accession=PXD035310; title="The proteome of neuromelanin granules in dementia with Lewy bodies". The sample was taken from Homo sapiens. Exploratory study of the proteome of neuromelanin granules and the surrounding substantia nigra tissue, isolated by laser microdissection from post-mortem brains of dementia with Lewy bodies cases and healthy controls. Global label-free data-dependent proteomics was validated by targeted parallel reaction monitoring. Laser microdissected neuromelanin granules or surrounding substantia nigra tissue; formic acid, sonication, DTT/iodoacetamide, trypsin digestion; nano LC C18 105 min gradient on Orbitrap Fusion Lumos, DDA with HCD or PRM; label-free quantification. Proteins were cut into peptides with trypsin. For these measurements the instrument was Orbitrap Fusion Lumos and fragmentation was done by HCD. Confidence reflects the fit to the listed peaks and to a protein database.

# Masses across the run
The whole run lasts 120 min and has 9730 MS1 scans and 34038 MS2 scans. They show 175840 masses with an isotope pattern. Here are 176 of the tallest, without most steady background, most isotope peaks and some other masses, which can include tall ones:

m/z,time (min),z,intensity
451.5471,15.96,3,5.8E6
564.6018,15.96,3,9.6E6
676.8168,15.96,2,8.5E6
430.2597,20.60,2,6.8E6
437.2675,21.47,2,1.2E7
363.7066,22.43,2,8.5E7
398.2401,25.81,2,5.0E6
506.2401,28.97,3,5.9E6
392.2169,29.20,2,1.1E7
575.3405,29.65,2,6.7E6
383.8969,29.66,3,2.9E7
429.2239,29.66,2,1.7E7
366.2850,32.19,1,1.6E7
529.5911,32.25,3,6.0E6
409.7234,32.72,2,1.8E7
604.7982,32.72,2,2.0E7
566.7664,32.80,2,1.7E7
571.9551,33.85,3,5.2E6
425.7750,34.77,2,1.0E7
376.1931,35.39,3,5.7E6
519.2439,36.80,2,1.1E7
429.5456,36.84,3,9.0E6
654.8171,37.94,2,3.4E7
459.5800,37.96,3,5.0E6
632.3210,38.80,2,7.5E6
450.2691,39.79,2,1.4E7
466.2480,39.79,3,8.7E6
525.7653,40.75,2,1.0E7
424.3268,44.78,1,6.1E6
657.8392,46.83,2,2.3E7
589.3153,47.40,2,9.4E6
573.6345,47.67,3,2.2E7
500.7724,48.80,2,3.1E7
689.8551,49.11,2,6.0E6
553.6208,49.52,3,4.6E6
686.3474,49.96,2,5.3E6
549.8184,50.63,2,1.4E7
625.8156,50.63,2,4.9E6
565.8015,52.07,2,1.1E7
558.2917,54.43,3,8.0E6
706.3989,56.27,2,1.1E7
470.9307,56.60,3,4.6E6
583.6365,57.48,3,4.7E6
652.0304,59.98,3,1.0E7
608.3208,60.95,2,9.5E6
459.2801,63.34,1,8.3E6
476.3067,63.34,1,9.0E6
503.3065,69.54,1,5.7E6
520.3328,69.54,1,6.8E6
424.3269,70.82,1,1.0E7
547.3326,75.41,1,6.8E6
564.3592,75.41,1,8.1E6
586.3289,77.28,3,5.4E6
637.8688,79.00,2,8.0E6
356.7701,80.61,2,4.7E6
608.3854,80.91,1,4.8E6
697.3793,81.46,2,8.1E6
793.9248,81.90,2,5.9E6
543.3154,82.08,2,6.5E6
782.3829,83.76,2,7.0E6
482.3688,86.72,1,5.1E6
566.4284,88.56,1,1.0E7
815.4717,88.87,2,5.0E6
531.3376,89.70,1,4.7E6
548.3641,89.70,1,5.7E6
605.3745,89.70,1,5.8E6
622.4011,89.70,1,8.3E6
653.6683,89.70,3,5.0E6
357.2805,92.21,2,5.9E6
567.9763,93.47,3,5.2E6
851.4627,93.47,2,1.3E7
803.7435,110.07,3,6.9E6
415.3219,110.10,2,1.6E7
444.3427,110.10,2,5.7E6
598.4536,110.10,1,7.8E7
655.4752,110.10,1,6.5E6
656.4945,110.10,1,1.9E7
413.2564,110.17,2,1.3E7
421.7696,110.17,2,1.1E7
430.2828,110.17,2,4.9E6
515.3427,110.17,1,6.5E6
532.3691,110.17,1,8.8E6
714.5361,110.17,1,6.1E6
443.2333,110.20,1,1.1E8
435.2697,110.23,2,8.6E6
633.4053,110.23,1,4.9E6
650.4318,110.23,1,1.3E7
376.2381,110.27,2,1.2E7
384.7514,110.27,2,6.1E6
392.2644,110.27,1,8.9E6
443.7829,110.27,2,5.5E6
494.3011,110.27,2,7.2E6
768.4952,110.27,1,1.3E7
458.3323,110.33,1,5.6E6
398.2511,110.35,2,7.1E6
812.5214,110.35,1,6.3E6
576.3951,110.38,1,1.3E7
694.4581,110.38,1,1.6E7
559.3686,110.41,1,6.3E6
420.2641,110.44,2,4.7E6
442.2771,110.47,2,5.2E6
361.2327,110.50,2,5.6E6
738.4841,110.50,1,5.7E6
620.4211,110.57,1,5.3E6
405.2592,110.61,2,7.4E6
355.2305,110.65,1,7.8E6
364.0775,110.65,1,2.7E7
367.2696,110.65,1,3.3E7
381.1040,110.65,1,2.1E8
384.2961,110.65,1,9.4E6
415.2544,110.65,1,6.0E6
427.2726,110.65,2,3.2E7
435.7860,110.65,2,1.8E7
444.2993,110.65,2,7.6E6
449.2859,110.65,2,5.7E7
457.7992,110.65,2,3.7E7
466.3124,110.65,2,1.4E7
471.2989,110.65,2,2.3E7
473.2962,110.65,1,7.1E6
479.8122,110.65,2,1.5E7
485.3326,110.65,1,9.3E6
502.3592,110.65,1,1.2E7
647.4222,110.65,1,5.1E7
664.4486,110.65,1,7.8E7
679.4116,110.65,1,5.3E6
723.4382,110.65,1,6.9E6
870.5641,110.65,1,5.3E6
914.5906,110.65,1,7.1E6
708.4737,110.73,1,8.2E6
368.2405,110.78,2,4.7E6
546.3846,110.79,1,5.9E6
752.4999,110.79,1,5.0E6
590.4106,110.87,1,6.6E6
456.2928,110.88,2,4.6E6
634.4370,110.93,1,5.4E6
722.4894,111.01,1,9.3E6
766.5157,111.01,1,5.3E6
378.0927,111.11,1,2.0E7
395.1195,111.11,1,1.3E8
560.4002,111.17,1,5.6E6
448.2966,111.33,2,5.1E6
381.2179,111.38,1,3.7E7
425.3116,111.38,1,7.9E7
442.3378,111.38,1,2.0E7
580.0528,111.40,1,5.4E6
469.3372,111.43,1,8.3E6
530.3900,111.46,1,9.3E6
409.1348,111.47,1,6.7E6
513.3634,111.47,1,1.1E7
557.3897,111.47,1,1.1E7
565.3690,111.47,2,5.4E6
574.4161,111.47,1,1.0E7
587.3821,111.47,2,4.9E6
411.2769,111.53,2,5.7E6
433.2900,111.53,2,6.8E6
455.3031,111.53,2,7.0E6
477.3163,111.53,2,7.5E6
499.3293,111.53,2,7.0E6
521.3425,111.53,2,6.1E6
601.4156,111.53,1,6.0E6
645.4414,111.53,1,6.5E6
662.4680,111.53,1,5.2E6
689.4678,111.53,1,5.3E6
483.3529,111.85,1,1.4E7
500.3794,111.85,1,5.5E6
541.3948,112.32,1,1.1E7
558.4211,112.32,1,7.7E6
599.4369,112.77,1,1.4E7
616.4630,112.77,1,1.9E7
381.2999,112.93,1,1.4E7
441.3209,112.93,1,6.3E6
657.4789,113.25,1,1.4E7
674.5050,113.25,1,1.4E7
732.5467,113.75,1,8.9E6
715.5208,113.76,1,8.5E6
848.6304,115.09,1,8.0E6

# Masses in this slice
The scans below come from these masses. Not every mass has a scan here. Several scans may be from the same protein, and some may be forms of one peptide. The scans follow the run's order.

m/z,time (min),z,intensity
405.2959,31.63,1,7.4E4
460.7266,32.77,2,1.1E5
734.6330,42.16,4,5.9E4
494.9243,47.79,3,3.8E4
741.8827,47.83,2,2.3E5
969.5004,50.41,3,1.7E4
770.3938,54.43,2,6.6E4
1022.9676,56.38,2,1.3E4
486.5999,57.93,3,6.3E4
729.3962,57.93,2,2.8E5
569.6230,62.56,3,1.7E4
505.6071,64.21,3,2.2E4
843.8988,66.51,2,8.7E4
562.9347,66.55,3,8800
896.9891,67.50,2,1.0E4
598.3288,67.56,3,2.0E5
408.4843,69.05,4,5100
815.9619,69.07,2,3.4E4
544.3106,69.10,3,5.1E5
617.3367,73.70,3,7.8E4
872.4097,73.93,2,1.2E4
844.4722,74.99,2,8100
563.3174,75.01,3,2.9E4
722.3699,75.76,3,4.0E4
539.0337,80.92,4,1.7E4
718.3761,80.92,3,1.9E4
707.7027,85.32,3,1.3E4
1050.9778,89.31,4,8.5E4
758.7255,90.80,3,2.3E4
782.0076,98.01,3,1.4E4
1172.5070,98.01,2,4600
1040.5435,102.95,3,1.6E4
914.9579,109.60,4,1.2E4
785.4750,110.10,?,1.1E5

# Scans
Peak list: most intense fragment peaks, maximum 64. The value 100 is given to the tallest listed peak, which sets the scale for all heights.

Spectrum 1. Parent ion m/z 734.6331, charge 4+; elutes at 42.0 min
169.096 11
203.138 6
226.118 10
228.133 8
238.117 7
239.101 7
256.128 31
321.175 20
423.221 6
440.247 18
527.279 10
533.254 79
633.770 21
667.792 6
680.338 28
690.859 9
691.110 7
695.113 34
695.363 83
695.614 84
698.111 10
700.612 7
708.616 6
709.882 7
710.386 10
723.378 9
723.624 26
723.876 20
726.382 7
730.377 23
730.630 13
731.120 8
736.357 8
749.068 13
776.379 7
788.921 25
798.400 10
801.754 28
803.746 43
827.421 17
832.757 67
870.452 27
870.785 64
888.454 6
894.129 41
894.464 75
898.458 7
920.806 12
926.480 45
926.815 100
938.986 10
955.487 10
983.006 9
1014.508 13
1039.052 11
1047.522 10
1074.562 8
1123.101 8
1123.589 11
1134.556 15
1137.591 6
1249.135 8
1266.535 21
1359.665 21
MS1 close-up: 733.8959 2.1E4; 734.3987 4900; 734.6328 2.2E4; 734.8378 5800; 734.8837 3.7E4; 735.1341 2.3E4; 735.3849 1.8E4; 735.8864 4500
Marked peaks: 169.096 (int(PA)) | 226.118 (int(PQ)) | 228.133 (a2) | 238.117 (b2-H2O) | 256.128 (b2) | 321.175 (y3) | 440.247 (b4) | 527.279 (b5) | 533.254 (y5) | 680.338 (y13 2+) | 695.113 (y26 4+) | 695.363 (y26 4+ M+1) | 695.614 (y26 4+ M+2) | 730.377 (precursor-NH3 4+) | 730.630 (precursor-NH3 4+ M+1) | 776.379 (y7) | 788.921 (b14 2+) | 801.754 (b22 3+) | 803.746 (y22 3+) | 832.757 (y23 3+) | 870.452 (y24 3+) | 870.785 (y24 3+ M+1) | 894.129 (y25 3+) | 894.464 (y25 3+ M+1) | 926.480 (y26 3+) | 926.815 (y26 3+ M+1) | 1014.508 (y19 2+) | 1047.522 (y10) | 1134.556 (y11) | 1359.665 (y13)
Candidate: (cam)-TPALSPQRPLTTQQPQSGTLKDPDSSK (0.35)
Protein: Synapsin-2 (SYN2, Q92777), if the peptide is right

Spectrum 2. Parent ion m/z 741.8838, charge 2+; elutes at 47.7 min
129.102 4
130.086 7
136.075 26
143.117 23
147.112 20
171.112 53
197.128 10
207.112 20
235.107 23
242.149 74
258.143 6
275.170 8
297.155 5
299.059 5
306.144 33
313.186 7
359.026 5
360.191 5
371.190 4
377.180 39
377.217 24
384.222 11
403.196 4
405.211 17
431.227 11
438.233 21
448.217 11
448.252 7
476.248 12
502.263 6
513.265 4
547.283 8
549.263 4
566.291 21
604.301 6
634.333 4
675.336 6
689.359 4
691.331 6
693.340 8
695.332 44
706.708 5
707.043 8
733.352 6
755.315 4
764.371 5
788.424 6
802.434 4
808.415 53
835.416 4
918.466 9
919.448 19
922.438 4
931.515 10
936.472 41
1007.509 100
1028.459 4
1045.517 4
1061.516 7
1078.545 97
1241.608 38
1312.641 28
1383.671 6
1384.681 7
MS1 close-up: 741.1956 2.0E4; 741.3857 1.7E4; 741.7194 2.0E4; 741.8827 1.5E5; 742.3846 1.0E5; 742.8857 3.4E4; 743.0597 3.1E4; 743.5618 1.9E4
Marked peaks: 129.102 (y1-H2O) | 130.086 (y1-NH3) | 136.075 (immonium Y) | 143.117 (a2) | 147.112 (y1) | 171.112 (b2) | 207.112 (int(AY-CO)) | 235.107 (int(AY)) | 242.149 (b3) | 258.143 (y2-NH3) | 275.170 (y2) | 306.144 (int(AAY)) | 313.186 (int(AQL)) | 371.190 (int(QLE)) | 377.180 (int(AAYA)) | 377.217 (a4) | 384.222 (int(AAQL)) | 405.211 (b4) | 438.233 (y3) | 448.252 (a5) | 476.248 (b5) | 547.283 (b6) | 549.263 (y4-NH3) | 566.291 (y4) | 675.336 (b7) | 695.332 (y5) | 788.424 (b8) | 808.415 (y6) | 918.466 (y7-H2O) | 919.448 (y7-NH3) | 936.472 (y7) | 1007.509 (y8) | 1045.517 (b10) | 1061.516 (y9-NH3) | 1078.545 (y9) | 1241.608 (y10) | 1312.641 (y11) | 1383.671 (y12) | 1384.681 (y12 M+1)
Candidate: VAAYAAQLEQYQK (0.99)
Protein: Beta-soluble NSF attachment protein (NAPB, Q9H115)

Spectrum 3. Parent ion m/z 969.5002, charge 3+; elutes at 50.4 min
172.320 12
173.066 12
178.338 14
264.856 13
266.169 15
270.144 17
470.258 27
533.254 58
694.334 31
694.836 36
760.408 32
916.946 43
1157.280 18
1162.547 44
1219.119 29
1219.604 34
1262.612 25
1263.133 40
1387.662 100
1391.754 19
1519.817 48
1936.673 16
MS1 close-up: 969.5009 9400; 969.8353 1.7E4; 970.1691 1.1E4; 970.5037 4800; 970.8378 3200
Marked peaks: 270.144 (b3) | 470.258 (b5) | 533.254 (y5) | 694.334 (y13 2+) | 694.836 (y13 2+ M+1) | 760.408 (b14 2+) | 1162.547 (y11) | 1219.119 (y22 2+) | 1387.662 (y13) | 1391.754 (b13) | 1519.817 (b14)
Candidate: TPALSPQRPLTTQQPQSGTLK(fo)DPDSSK (0.35)
Protein: Synapsin-2 (SYN2, Q92777), if the peptide is right

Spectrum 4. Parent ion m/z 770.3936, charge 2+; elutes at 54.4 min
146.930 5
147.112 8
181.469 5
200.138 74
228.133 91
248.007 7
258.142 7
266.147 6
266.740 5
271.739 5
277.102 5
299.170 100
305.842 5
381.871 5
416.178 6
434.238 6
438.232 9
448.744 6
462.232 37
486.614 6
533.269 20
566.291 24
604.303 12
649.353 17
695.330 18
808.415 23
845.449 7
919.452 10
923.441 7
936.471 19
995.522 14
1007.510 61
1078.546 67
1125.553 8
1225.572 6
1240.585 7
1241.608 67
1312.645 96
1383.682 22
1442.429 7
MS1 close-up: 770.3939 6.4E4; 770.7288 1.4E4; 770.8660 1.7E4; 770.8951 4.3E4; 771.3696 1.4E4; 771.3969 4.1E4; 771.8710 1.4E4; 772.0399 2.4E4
Compared with scan 2, the neutral mass is about 57.02 Da heavier. Recurring here: that scan's y5, y6, y7, y8, y9, y10, y11 and y12. Moved by the same mass: that scan's b2 to 228.133, b3 to 299.170, b4 to 462.232, b5 to 533.269, b6 to 604.303.
Marked peaks: 147.112 (y1) | 200.138 (a2) | 228.133 (b2) | 258.142 (y2-NH3) | 299.170 (b3) | 434.238 (a4) | 438.232 (y3) | 462.232 (b4) | 533.269 (b5) | 566.291 (y4) | 604.303 (b6) | 695.330 (y5) | 808.415 (y6) | 845.449 (b8) | 919.452 (y7-NH3) | 936.471 (y7) | 1007.510 (y8) | 1078.546 (y9) | 1241.608 (y10) | 1312.645 (y11) | 1383.682 (y12)
Candidate: (cam)-VAAYAAQLEQYQK (0.90)
Protein: Beta-soluble NSF attachment protein (NAPB, Q9H115)

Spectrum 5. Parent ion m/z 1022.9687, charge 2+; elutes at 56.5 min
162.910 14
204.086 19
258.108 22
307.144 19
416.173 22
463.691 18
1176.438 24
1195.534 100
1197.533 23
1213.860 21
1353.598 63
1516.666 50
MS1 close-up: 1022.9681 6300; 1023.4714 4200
Marked peaks: 258.108 (int(EQ)) | 416.173 (b4) | 1195.534 (y10) | 1353.598 (y12) | 1516.666 (y13)
Candidate: ASEQIYGTPSSSPYEC(cam)LR (0.60)
Protein: Dynactin subunit 1 (DCTN1, Q14203), if the peptide is right

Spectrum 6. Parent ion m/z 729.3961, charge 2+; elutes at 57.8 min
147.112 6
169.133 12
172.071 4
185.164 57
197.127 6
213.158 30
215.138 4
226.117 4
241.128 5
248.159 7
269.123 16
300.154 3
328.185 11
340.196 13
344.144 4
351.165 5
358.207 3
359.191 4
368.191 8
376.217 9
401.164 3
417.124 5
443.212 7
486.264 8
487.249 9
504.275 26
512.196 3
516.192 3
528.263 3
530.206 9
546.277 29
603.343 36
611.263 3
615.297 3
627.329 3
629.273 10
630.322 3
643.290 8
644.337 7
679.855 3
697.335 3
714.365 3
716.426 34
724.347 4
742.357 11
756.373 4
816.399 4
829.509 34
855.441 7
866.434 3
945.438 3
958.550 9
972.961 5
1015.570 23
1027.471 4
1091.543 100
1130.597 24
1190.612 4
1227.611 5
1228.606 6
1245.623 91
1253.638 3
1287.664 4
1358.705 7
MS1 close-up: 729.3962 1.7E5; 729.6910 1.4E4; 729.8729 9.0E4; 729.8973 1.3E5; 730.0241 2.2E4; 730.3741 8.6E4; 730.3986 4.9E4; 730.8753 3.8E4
Marked peaks: 147.112 (y1) | 185.164 (a2) | 213.158 (b2) | 248.159 (y2) | 300.154 (int(GEL)) | 328.185 (b3) | 344.144 (int(LDD)) | 358.207 (y3-H2O) | 359.191 (y3-NH3) | 376.217 (y3) | 401.164 (int(LDDG)) | 417.124 (int(DDGE)) | 443.212 (b4) | 486.264 (y4-H2O) | 487.249 (y4-NH3) | 504.275 (y4) | 603.343 (y5) | 611.263 (b6-H2O) | 629.273 (b6) | 679.855 (y12 2+) | 714.365 (a7) | 716.426 (y6) | 724.347 (b7-H2O) | 742.357 (b7) | 829.509 (y7) | 855.441 (b8) | 958.550 (y8) | 1015.570 (y9) | 1130.597 (y10) | 1227.611 (y11-H2O) | 1228.606 (y11-NH3) | 1245.623 (y11) | 1358.705 (y12)
Candidate: VLDDGELLVQQTK (0.99)
Protein: Vesicle-fusing ATPase (NSF, P46459)
Likely also present: GNPVPQQYLWEK/2 at m/z 729.87, with 172.071 (b2) | 269.123 (b3) | 368.191 (b4) | 866.434 (y6) | 1091.543 (y8) | 1190.612 (y9) | 1287.664 (y10)

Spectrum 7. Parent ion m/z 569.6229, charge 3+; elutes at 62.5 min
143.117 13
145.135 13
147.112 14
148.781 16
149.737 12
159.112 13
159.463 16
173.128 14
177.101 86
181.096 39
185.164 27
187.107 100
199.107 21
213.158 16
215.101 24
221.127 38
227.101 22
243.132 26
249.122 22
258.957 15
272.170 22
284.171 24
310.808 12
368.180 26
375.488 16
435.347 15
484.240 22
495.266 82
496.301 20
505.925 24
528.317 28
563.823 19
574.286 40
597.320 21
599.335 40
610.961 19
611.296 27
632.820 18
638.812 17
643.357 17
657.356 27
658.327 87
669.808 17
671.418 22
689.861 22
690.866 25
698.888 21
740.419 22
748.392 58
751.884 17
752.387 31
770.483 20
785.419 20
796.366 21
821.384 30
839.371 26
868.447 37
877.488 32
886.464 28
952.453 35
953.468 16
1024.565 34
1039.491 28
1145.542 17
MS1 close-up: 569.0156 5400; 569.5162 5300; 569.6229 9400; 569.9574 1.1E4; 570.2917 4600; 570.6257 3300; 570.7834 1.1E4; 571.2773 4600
Marked peaks: 147.112 (y1) | 177.101 (a1) | 284.171 (y2) | 495.266 (y4) | 528.317 (b4) | 657.356 (b5) | 658.327 (y5) | 751.884 (y12 2+) | 752.387 (y12 2+ M+1) | 785.419 (b6) | 821.384 (y6) | 868.447 (b7-H2O) | 886.464 (b7)
Candidate: (cam)-FPLIEQTYYPNHK (0.90)
Protein: Synapsin-2 (SYN2, Q92777)

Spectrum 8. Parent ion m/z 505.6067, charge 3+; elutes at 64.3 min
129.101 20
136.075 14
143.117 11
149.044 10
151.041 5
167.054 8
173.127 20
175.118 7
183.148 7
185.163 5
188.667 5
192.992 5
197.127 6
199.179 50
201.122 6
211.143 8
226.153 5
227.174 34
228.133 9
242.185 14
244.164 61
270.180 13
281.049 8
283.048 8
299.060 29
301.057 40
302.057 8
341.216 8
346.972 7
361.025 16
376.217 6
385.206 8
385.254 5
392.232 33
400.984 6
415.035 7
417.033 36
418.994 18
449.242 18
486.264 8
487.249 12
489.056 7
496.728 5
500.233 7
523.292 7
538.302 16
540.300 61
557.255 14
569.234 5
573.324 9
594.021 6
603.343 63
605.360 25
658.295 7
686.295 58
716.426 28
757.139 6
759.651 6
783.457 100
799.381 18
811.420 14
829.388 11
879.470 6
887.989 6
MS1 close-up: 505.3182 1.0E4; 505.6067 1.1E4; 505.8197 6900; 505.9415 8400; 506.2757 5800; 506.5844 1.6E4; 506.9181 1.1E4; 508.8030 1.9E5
Compared with scan 6, this peptide measures about 57.02 Da heavier. Shared peaks include scan 6's y3, y5 and y6. Shifted by that mass: that scan's b2 to 270.180, b3 to 385.206, b4 to 500.233, b6 to 686.295, b7 to 799.381.
Marked peaks: 129.101 (a1) | 242.185 (a2) | 270.180 (b2) | 341.216 (int(LVQ)) | 376.217 (y3) | 385.206 (b3) | 486.264 (y4-H2O) | 487.249 (y4-NH3) | 500.233 (b4) | 557.255 (b5) | 603.343 (y5) | 686.295 (b6) | 716.426 (y6) | 799.381 (b7)
Candidate: (cam)-VLDDGELLVQQTK (0.75)
Protein: Vesicle-fusing ATPase (NSF, P46459), if the peptide is right

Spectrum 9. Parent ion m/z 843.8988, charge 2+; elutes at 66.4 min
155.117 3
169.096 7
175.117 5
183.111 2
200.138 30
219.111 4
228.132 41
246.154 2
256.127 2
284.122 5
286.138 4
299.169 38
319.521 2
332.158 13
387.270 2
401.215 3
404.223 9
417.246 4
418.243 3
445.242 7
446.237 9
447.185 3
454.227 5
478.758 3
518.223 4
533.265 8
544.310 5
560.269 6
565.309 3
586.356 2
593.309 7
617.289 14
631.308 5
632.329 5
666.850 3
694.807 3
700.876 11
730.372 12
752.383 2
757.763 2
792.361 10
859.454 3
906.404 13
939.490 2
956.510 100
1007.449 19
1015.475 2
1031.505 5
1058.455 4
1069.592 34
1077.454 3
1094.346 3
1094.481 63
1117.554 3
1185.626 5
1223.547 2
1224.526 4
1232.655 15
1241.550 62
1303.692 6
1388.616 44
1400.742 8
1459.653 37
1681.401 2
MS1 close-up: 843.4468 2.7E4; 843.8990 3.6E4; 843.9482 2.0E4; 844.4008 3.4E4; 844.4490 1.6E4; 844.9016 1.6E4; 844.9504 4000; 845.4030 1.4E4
Marked peaks: 175.117 (y1) | 200.138 (a2) | 219.111 (int(AF)) | 228.132 (b2) | 246.154 (y2) | 299.169 (b3) | 404.223 (y4) | 418.243 (a4) | 446.237 (b4) | 533.265 (y5) | 565.309 (a5) | 593.309 (b5) | 632.329 (y6) | 694.807 (y12 2+) | 792.361 (y7) | 906.404 (y8) | 1007.449 (y9) | 1077.454 (y10-NH3) | 1094.481 (y10) | 1223.547 (y11-H2O) | 1224.526 (y11-NH3) | 1241.550 (y11) | 1388.616 (y12) | 1459.653 (y13)
Candidate: NIAFFSTNC(cam)VEGTAR (0.99)
Protein: Sodium/potassium-transporting ATPase subunit alpha-1 (ATP1A1, P05023)
Likely also present: VADPAYLPTQQDVLR/2 at m/z 843.45, with 286.138 (b3) | 387.270 (y3) | 454.227 (b5) | 617.289 (b6) | 730.372 (b7) | 859.454 (y7) | 956.510 (y8) | 1069.592 (y9) | 1232.655 (y10) | 1303.692 (y11) | 1400.742 (y12)

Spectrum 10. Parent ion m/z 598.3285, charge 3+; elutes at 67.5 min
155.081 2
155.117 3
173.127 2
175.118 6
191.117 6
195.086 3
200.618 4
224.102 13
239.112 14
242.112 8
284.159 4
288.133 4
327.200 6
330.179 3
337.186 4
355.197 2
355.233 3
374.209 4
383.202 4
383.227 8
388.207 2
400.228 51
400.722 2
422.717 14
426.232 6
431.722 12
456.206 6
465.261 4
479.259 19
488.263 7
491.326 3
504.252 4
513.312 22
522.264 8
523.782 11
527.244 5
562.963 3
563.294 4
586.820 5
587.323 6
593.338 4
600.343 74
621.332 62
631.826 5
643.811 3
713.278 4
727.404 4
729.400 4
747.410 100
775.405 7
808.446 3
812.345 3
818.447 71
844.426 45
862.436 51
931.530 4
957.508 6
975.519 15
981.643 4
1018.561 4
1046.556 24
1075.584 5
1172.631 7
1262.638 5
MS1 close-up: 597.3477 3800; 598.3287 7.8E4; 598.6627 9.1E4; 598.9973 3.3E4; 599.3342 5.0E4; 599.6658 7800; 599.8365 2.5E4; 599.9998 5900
Marked peaks: 155.081 (int(PG)) | 175.118 (y1) | 200.618 (y3 2+) | 224.102 (int(PGS-H2O)) | 239.112 (b2) | 242.112 (int(PGS)) | 284.159 (int(PSV)) | 355.197 (int(PGSI)) | 374.209 (y6 2+) | 383.202 (y3-NH3) | 383.227 (int(PSVV)) | 388.207 (b8 2+) | 400.228 (y3) | 400.722 (y7-H2O 2+) | 422.717 (b9-H2O 2+) | 426.232 (int(SLPQ)) | 431.722 (b9 2+) | 479.259 (b10-H2O 2+) | 488.263 (b10 2+) | 504.252 (b5-H2O) | 513.312 (y4) | 522.264 (b5) | 523.782 (b11 2+) | 586.820 (y11 2+) | 587.323 (y11 2+ M+1) | 593.338 (a6) | 600.343 (y5) | 621.332 (b6) | 631.826 (b13-H2O 2+) | 729.400 (y14 2+) | 747.410 (y6) | 775.405 (b8) | 818.447 (y7) | 844.426 (b9-H2O) | 862.436 (b9) | 931.530 (y8) | 957.508 (b10-H2O) | 975.519 (b10) | 1018.561 (y9) | 1046.556 (b11) | 1075.584 (y10) | 1172.631 (y11) | 1262.638 (b13-H2O)
Candidate: THPSVVPGSIAFSLPQR (0.99)
Protein: Vesicle-fusing ATPase (NSF, P46459)

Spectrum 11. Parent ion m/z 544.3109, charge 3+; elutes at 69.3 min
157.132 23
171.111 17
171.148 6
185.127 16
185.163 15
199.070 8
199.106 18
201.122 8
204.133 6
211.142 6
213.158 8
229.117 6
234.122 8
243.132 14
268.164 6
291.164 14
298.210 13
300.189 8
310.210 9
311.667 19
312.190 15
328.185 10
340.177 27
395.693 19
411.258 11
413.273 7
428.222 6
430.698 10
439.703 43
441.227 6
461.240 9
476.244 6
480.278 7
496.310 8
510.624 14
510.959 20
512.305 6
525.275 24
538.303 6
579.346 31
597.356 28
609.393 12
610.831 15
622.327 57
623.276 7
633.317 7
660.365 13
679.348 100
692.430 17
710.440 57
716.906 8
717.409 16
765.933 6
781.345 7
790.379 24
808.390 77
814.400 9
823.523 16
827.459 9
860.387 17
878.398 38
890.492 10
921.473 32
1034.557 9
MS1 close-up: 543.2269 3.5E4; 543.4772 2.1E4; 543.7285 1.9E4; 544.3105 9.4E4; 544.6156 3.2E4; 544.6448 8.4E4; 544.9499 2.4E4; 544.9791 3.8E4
Marked peaks: 171.111 (a2) | 185.163 (int(LV-CO)) | 199.106 (b2) | 204.133 (y2) | 211.142 (int(PL)) | 213.158 (int(LV)) | 243.132 (int(LE)) | 291.164 (y3) | 300.189 (int(LVS)) | 310.210 (int(PLV)) | 311.667 (y6 2+) | 312.190 (b3) | 340.177 (y7 2+) | 395.693 (y8-H2O 2+) | 411.258 (b4) | 413.273 (int(SVLL)) | 428.222 (y4) | 461.240 (y9 2+) | 480.278 (b5-H2O) | 496.310 (int(PLVSV)) | 510.624 (y15 3+) | 510.959 (y15 3+ M+1) | 525.275 (y5) | 538.303 (precursor-H2O 3+) | 579.346 (b6-H2O) | 597.356 (b6) | 609.393 (int(PLVSVL)) | 610.831 (y12 2+) | 622.327 (y6) | 660.365 (y13 2+) | 679.348 (y7) | 692.430 (b7-H2O) | 710.440 (b7) | 716.906 (y14 2+) | 790.379 (y8-H2O) | 808.390 (y8) | 823.523 (b8) | 921.473 (y9) | 1034.557 (y10)
Candidate: TPLVSVLLEGPPHSGK (0.99)
Protein: Vesicle-fusing ATPase (NSF, P46459)
Likely also present: AILVDLEPGTM(ox)DSVR/3 at m/z 544.62, with 185.127 (b2) | 298.210 (b3) | 476.244 (y4) | 512.305 (b5) | 623.276 (y5) | 781.345 (y7) | 878.398 (y8)

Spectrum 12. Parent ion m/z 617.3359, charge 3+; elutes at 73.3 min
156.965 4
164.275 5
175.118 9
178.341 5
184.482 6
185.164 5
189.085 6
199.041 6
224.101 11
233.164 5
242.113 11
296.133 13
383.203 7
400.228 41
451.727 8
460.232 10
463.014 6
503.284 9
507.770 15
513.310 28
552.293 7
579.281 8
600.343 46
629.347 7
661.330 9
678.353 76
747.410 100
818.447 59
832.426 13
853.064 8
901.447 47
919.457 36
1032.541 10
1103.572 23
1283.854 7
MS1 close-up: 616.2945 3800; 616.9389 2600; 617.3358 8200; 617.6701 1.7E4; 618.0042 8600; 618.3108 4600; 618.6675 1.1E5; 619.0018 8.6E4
Marked peaks: 175.118 (y1) | 224.101 (int(PGS-H2O)) | 242.113 (int(PGS)) | 296.133 (b2) | 383.203 (y3-NH3) | 400.228 (y3) | 460.232 (b9 2+) | 507.770 (b10-H2O 2+) | 513.310 (y4) | 552.293 (b11 2+) | 579.281 (b5) | 600.343 (y5) | 678.353 (b6) | 747.410 (y6) | 818.447 (y7) | 832.426 (b8) | 901.447 (b9-H2O) | 919.457 (b9) | 1032.541 (b10) | 1103.572 (b11)
Candidate: TH(cam)PSVVPGSIAFSLPQR (0.35); alternatively (cam)-THPSVVPGSIAFSLPQR (0.35)
The fragments leave the site open.
Protein: Vesicle-fusing ATPase (NSF, P46459), if the peptide is right

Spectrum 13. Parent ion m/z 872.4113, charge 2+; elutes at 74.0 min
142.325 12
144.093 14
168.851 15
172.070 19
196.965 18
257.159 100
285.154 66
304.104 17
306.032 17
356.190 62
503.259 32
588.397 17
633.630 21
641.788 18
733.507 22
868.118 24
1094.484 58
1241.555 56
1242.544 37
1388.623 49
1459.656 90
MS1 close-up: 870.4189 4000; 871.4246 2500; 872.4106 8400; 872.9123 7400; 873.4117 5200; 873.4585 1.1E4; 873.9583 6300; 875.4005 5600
Marked peaks: 172.070 (b1) | 257.159 (a2) | 285.154 (b2) | 356.190 (b3) | 503.259 (b4) | 1094.484 (y10) | 1241.555 (y11) | 1388.623 (y12) | 1459.656 (y13)
Candidate: (cam)-NIAFFSTNC(cam)VEGTAR (0.40)
Protein: Sodium/potassium-transporting ATPase subunit alpha-1 (ATP1A1, P05023), if the peptide is right

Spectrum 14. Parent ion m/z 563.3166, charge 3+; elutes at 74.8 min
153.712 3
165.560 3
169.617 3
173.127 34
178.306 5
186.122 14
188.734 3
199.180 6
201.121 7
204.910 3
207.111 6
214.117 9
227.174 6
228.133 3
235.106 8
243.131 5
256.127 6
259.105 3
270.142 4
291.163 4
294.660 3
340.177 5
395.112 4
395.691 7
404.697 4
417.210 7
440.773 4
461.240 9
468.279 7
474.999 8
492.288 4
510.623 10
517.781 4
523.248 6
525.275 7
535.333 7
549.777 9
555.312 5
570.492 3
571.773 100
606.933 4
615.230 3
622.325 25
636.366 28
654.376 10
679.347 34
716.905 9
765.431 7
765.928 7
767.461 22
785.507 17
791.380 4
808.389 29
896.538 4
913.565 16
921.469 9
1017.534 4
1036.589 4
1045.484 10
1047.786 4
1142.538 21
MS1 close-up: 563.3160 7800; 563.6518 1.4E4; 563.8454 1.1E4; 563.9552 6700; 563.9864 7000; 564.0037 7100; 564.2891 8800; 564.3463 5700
Compared with scan 11, the neutral mass is about 57.02 Da heavier. The peaks in common include that scan's y6, y7, y7 2+, y8, y9, y9 2+, y14 2+ and y15 3+. Moved by the same mass: scan 11's b2 to 256.127, b4 to 468.279, b6 to 654.376, b7 to 767.461.
Marked peaks: 186.122 (y2-H2O) | 228.133 (a2) | 256.127 (b2) | 291.163 (y3) | 340.177 (y7 2+) | 395.691 (y8-H2O 2+) | 404.697 (y8 2+) | 461.240 (y9 2+) | 468.279 (b4) | 510.623 (y15 3+) | 517.781 (y10 2+) | 525.275 (y5) | 555.312 (b5) | 622.325 (y6) | 636.366 (b6-H2O) | 654.376 (b6) | 679.347 (y7) | 716.905 (y14 2+) | 765.431 (y15 2+) | 765.928 (y15 2+ M+1) | 767.461 (b7) | 808.389 (y8) | 921.469 (y9) | 1017.534 (y10-NH3)
Candidate: (cam)-TPLVSVLLEGPPHSGK (0.85)
Protein: Vesicle-fusing ATPase (NSF, P46459)

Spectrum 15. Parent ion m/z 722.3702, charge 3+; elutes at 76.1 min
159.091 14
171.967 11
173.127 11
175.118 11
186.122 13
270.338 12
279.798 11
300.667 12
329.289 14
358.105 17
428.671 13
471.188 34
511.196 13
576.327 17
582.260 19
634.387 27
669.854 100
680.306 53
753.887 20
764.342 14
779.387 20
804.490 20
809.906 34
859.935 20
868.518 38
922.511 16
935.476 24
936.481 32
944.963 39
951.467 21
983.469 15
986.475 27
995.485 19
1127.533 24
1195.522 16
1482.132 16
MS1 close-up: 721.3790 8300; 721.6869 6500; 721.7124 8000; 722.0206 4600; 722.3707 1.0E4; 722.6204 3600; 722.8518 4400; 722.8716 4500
Marked peaks: -
Candidate: no confident match

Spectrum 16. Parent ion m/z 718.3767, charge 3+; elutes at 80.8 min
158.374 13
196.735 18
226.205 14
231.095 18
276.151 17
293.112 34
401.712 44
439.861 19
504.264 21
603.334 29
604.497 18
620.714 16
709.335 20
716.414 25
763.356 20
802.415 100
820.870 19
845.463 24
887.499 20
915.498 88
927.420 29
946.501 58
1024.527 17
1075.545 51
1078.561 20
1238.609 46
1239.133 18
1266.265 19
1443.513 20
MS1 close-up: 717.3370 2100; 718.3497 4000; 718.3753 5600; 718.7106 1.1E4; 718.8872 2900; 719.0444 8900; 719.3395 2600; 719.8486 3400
Marked peaks: 231.095 (int(ET)) | 276.151 (y2) | 293.112 (int(YE)) | 401.712 (b7 2+) | 504.264 (y4) | 603.334 (y5) | 716.414 (y6) | 802.415 (b7) | 845.463 (y7) | 887.499 (a8) | 915.498 (b8) | 946.501 (y8) | 1075.545 (y9) | 1078.561 (b9) | 1238.609 (y10)
Candidate: HHITIAEIYETELVDIEK (0.99)
Protein: Beta-soluble NSF attachment protein (NAPB, Q9H115)

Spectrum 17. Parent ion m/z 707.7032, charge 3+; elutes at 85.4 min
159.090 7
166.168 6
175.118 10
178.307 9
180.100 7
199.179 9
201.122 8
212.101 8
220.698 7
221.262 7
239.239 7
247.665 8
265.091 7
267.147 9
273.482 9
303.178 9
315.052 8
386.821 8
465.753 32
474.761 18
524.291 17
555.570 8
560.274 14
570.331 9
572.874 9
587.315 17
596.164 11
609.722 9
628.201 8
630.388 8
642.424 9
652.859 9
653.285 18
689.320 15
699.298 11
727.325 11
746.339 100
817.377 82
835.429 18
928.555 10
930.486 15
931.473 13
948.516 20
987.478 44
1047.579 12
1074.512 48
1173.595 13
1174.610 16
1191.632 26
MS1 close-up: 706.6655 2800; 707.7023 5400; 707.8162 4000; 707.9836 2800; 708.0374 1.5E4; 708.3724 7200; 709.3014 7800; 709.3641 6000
Marked peaks: 175.118 (y1) | 212.101 (b2) | 303.178 (y2) | 560.274 (y4) | 689.320 (y5) | 746.339 (y6) | 817.377 (y7) | 835.429 (b9) | 930.486 (b10-H2O) | 948.516 (b10) | 987.478 (y9) | 1047.579 (b11) | 1074.512 (y10) | 1173.595 (y11) | 1191.632 (b13)
Candidate: (cam)-GPPPSGIATLVSGIAGEEQQR (0.25)
Protein: Dynactin subunit 1 (DCTN1, Q14203), if the peptide is right

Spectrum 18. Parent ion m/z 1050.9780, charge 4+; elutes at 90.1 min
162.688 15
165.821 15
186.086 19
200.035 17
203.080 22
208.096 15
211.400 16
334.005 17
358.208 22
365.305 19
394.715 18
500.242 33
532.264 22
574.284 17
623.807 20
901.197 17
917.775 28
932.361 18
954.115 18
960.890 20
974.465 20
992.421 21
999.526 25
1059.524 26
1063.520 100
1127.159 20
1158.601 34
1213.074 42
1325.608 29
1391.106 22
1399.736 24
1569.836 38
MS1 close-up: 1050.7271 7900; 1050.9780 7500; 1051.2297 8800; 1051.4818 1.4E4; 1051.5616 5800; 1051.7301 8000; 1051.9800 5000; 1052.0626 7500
Marked peaks: 532.264 (y8 2+) | 992.421 (b9-NH3) | 1063.520 (y8) | 1325.608 (y22 2+)
Candidate: AVC(cam)C(cam)VGFSKSNGGNLLC(cam)AVDESNDHM(ox)LSVWDWAKETK (0.35)

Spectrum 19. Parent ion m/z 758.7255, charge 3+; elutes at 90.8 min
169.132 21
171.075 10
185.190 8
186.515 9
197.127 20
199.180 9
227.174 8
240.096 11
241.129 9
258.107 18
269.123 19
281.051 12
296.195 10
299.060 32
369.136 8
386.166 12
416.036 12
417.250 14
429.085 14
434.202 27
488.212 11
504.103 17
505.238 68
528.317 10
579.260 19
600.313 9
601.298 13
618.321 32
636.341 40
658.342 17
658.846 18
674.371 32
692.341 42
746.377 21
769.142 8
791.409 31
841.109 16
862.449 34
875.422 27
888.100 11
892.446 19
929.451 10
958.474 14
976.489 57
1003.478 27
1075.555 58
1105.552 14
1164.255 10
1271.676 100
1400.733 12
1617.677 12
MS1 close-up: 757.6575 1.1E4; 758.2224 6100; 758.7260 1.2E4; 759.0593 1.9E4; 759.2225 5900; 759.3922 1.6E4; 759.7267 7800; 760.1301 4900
Marked peaks: 169.132 (int(PV-CO)) | 197.127 (int(PV)) | 240.096 (int(QE-H2O)) | 258.107 (int(QE)) | 269.123 (b3-H2O) | 296.195 (int(PVV)) | 386.166 (int(QEQ)) | 434.202 (b4) | 505.238 (b5) | 579.260 (y5) | 600.313 (b6-H2O) | 618.321 (b6) | 636.341 (y12 2+) | 692.341 (y6) | 746.377 (b7) | 791.409 (y7) | 862.449 (y8) | 875.422 (b8) | 958.474 (y9-H2O) | 976.489 (y9) | 1003.478 (b9) | 1075.555 (y10) | 1271.676 (y12)
Candidate: (cam)-ASAFALQEQPVVNAVIDDTTK (0.60)
Protein: Dihydrolipoyllysine-residue succinyltransferase component of 2-oxoglutarate dehydrogenase complex, mitochondrial (DLST, P36957), if the peptide is right

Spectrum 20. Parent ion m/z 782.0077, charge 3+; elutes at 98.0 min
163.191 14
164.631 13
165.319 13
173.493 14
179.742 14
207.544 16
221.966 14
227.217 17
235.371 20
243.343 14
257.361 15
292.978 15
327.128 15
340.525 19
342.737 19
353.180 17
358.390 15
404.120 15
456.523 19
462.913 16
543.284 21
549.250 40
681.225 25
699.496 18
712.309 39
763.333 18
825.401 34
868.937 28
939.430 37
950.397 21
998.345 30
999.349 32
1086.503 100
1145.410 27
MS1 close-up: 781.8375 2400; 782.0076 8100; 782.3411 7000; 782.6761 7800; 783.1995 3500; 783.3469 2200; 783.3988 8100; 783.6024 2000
Marked peaks: 404.120 (b3) | 549.250 (y5) | 681.225 (b5) | 712.309 (y6) | 825.401 (y7) | 939.430 (y8) | 998.345 (b8) | 999.349 (b8 M+1) | 1086.503 (y9) | 1145.410 (b9)
Candidate: C(cam)NENYTTDFIFNLYSEEGK (0.99)
Protein: ATP-dependent 6-phosphofructokinase, muscle type (PFKM, P08237)

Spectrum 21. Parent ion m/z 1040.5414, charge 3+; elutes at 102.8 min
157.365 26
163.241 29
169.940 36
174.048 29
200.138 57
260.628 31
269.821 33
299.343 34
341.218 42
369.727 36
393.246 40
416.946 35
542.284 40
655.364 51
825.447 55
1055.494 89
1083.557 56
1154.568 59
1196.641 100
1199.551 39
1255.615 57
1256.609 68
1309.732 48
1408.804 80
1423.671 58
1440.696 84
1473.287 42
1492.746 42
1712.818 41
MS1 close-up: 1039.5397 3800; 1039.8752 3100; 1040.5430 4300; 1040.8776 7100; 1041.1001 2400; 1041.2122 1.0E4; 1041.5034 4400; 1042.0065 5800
Marked peaks: 200.138 (a2) | 341.218 (b3) | 393.246 (y3) | 542.284 (b9 2+) | 655.364 (b11 2+) | 825.447 (y7) | 1055.494 (y9) | 1083.557 (b9) | 1154.568 (y10) | 1196.641 (b10) | 1255.615 (y11) | 1256.609 (y11 M+1) | 1309.732 (b11) | 1408.804 (b12) | 1423.671 (y13-NH3) | 1440.696 (y13)
Candidate: NIILEEGK(cam)EILVGDVGQTVDDPYATFVK (0.10); alternatively NIILEEGKE(cam)ILVGDVGQTVDDPYATFVK (0.10); alternatively NIILE(cam)EGKEILVGDVGQTVDDPYATFVK (0.10); alternatively NIILEE(cam)GKEILVGDVGQTVDDPYATFVK (0.10)
The fragments leave the site open.
Protein: Cofilin-1 (CFL1, P23528), if the peptide is right

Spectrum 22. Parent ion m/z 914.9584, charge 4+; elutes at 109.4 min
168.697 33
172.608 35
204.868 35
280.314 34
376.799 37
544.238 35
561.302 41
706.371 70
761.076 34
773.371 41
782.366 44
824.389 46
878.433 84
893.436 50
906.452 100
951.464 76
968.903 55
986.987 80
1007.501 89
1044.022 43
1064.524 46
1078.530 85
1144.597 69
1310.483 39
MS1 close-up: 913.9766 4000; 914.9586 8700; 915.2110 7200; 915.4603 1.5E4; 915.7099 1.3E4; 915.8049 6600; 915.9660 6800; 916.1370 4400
Marked peaks: -
Candidate: not identified

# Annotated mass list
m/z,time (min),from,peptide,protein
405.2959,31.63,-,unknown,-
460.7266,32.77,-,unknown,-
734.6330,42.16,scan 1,(cam)-TPALSPQRPLTTQQPQSGTLKDPDSSK (only a guess),"SYN2, if the peptide is right"
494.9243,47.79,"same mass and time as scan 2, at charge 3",VAAYAAQLEQYQK,NAPB
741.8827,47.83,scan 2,VAAYAAQLEQYQK,NAPB
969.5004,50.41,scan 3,TPALSPQRPLTTQQPQSGTLK(fo)DPDSSK (only a guess),"SYN2, if the peptide is right"
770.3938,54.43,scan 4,(cam)-VAAYAAQLEQYQK,NAPB
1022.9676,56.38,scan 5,ASEQIYGTPSSSPYEC(cam)LR (uncertain),"DCTN1, if the peptide is right"
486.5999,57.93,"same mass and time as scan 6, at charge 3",VLDDGELLVQQTK,NSF
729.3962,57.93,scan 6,VLDDGELLVQQTK,NSF
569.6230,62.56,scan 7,(cam)-FPLIEQTYYPNHK,SYN2
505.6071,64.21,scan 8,(cam)-VLDDGELLVQQTK (uncertain),"NSF, if the peptide is right"
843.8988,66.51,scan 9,NIAFFSTNC(cam)VEGTAR,ATP1A1
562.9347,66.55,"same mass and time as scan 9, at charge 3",NIAFFSTNC(cam)VEGTAR,ATP1A1
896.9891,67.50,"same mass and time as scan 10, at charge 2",THPSVVPGSIAFSLPQR,NSF
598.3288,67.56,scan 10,THPSVVPGSIAFSLPQR,NSF
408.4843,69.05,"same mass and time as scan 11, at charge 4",TPLVSVLLEGPPHSGK,NSF
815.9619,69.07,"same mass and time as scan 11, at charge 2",TPLVSVLLEGPPHSGK,NSF
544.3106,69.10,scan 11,TPLVSVLLEGPPHSGK,NSF
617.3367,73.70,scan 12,TH(cam)PSVVPGSIAFSLPQR (only a guess),"NSF, if the peptide is right"
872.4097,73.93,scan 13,(cam)-NIAFFSTNC(cam)VEGTAR (only a guess),"ATP1A1, if the peptide is right"
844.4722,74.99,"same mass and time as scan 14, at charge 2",(cam)-TPLVSVLLEGPPHSGK,NSF
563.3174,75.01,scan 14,(cam)-TPLVSVLLEGPPHSGK,NSF
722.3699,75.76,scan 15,unknown,-
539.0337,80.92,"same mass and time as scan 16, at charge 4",HHITIAEIYETELVDIEK,NAPB
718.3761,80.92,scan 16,HHITIAEIYETELVDIEK,NAPB
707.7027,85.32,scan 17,(cam)-GPPPSGIATLVSGIAGEEQQR (only a guess),"DCTN1, if the peptide is right"
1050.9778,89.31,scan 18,AVC(cam)C(cam)VGFSKSNGGNLLC(cam)AVDESNDHM(ox)LSVWDWAKETK (only a guess),-
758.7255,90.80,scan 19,(cam)-ASAFALQEQPVVNAVIDDTTK (uncertain),"DLST, if the peptide is right"
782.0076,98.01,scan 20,C(cam)NENYTTDFIFNLYSEEGK,PFKM
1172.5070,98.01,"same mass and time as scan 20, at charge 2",C(cam)NENYTTDFIFNLYSEEGK,PFKM
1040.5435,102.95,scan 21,NIILEEGK(cam)EILVGDVGQTVDDPYATFVK (only a guess),"CFL1, if the peptide is right"
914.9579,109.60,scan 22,unknown,-
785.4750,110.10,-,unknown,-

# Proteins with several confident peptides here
- Scans 2, 4 and 16: 2 peptides of Beta-soluble NSF attachment protein (NAPB, Q9H115). These scans cover residues 123-140 and 168-180 of its 298 residues.
- Scans 6, 10, 11 and 14: 3 peptides of Vesicle-fusing ATPase (NSF, P46459). These scans cover residues 51-67, 517-529 and 534-549 of its 744 residues. Scans 8 and 12 may belong here too.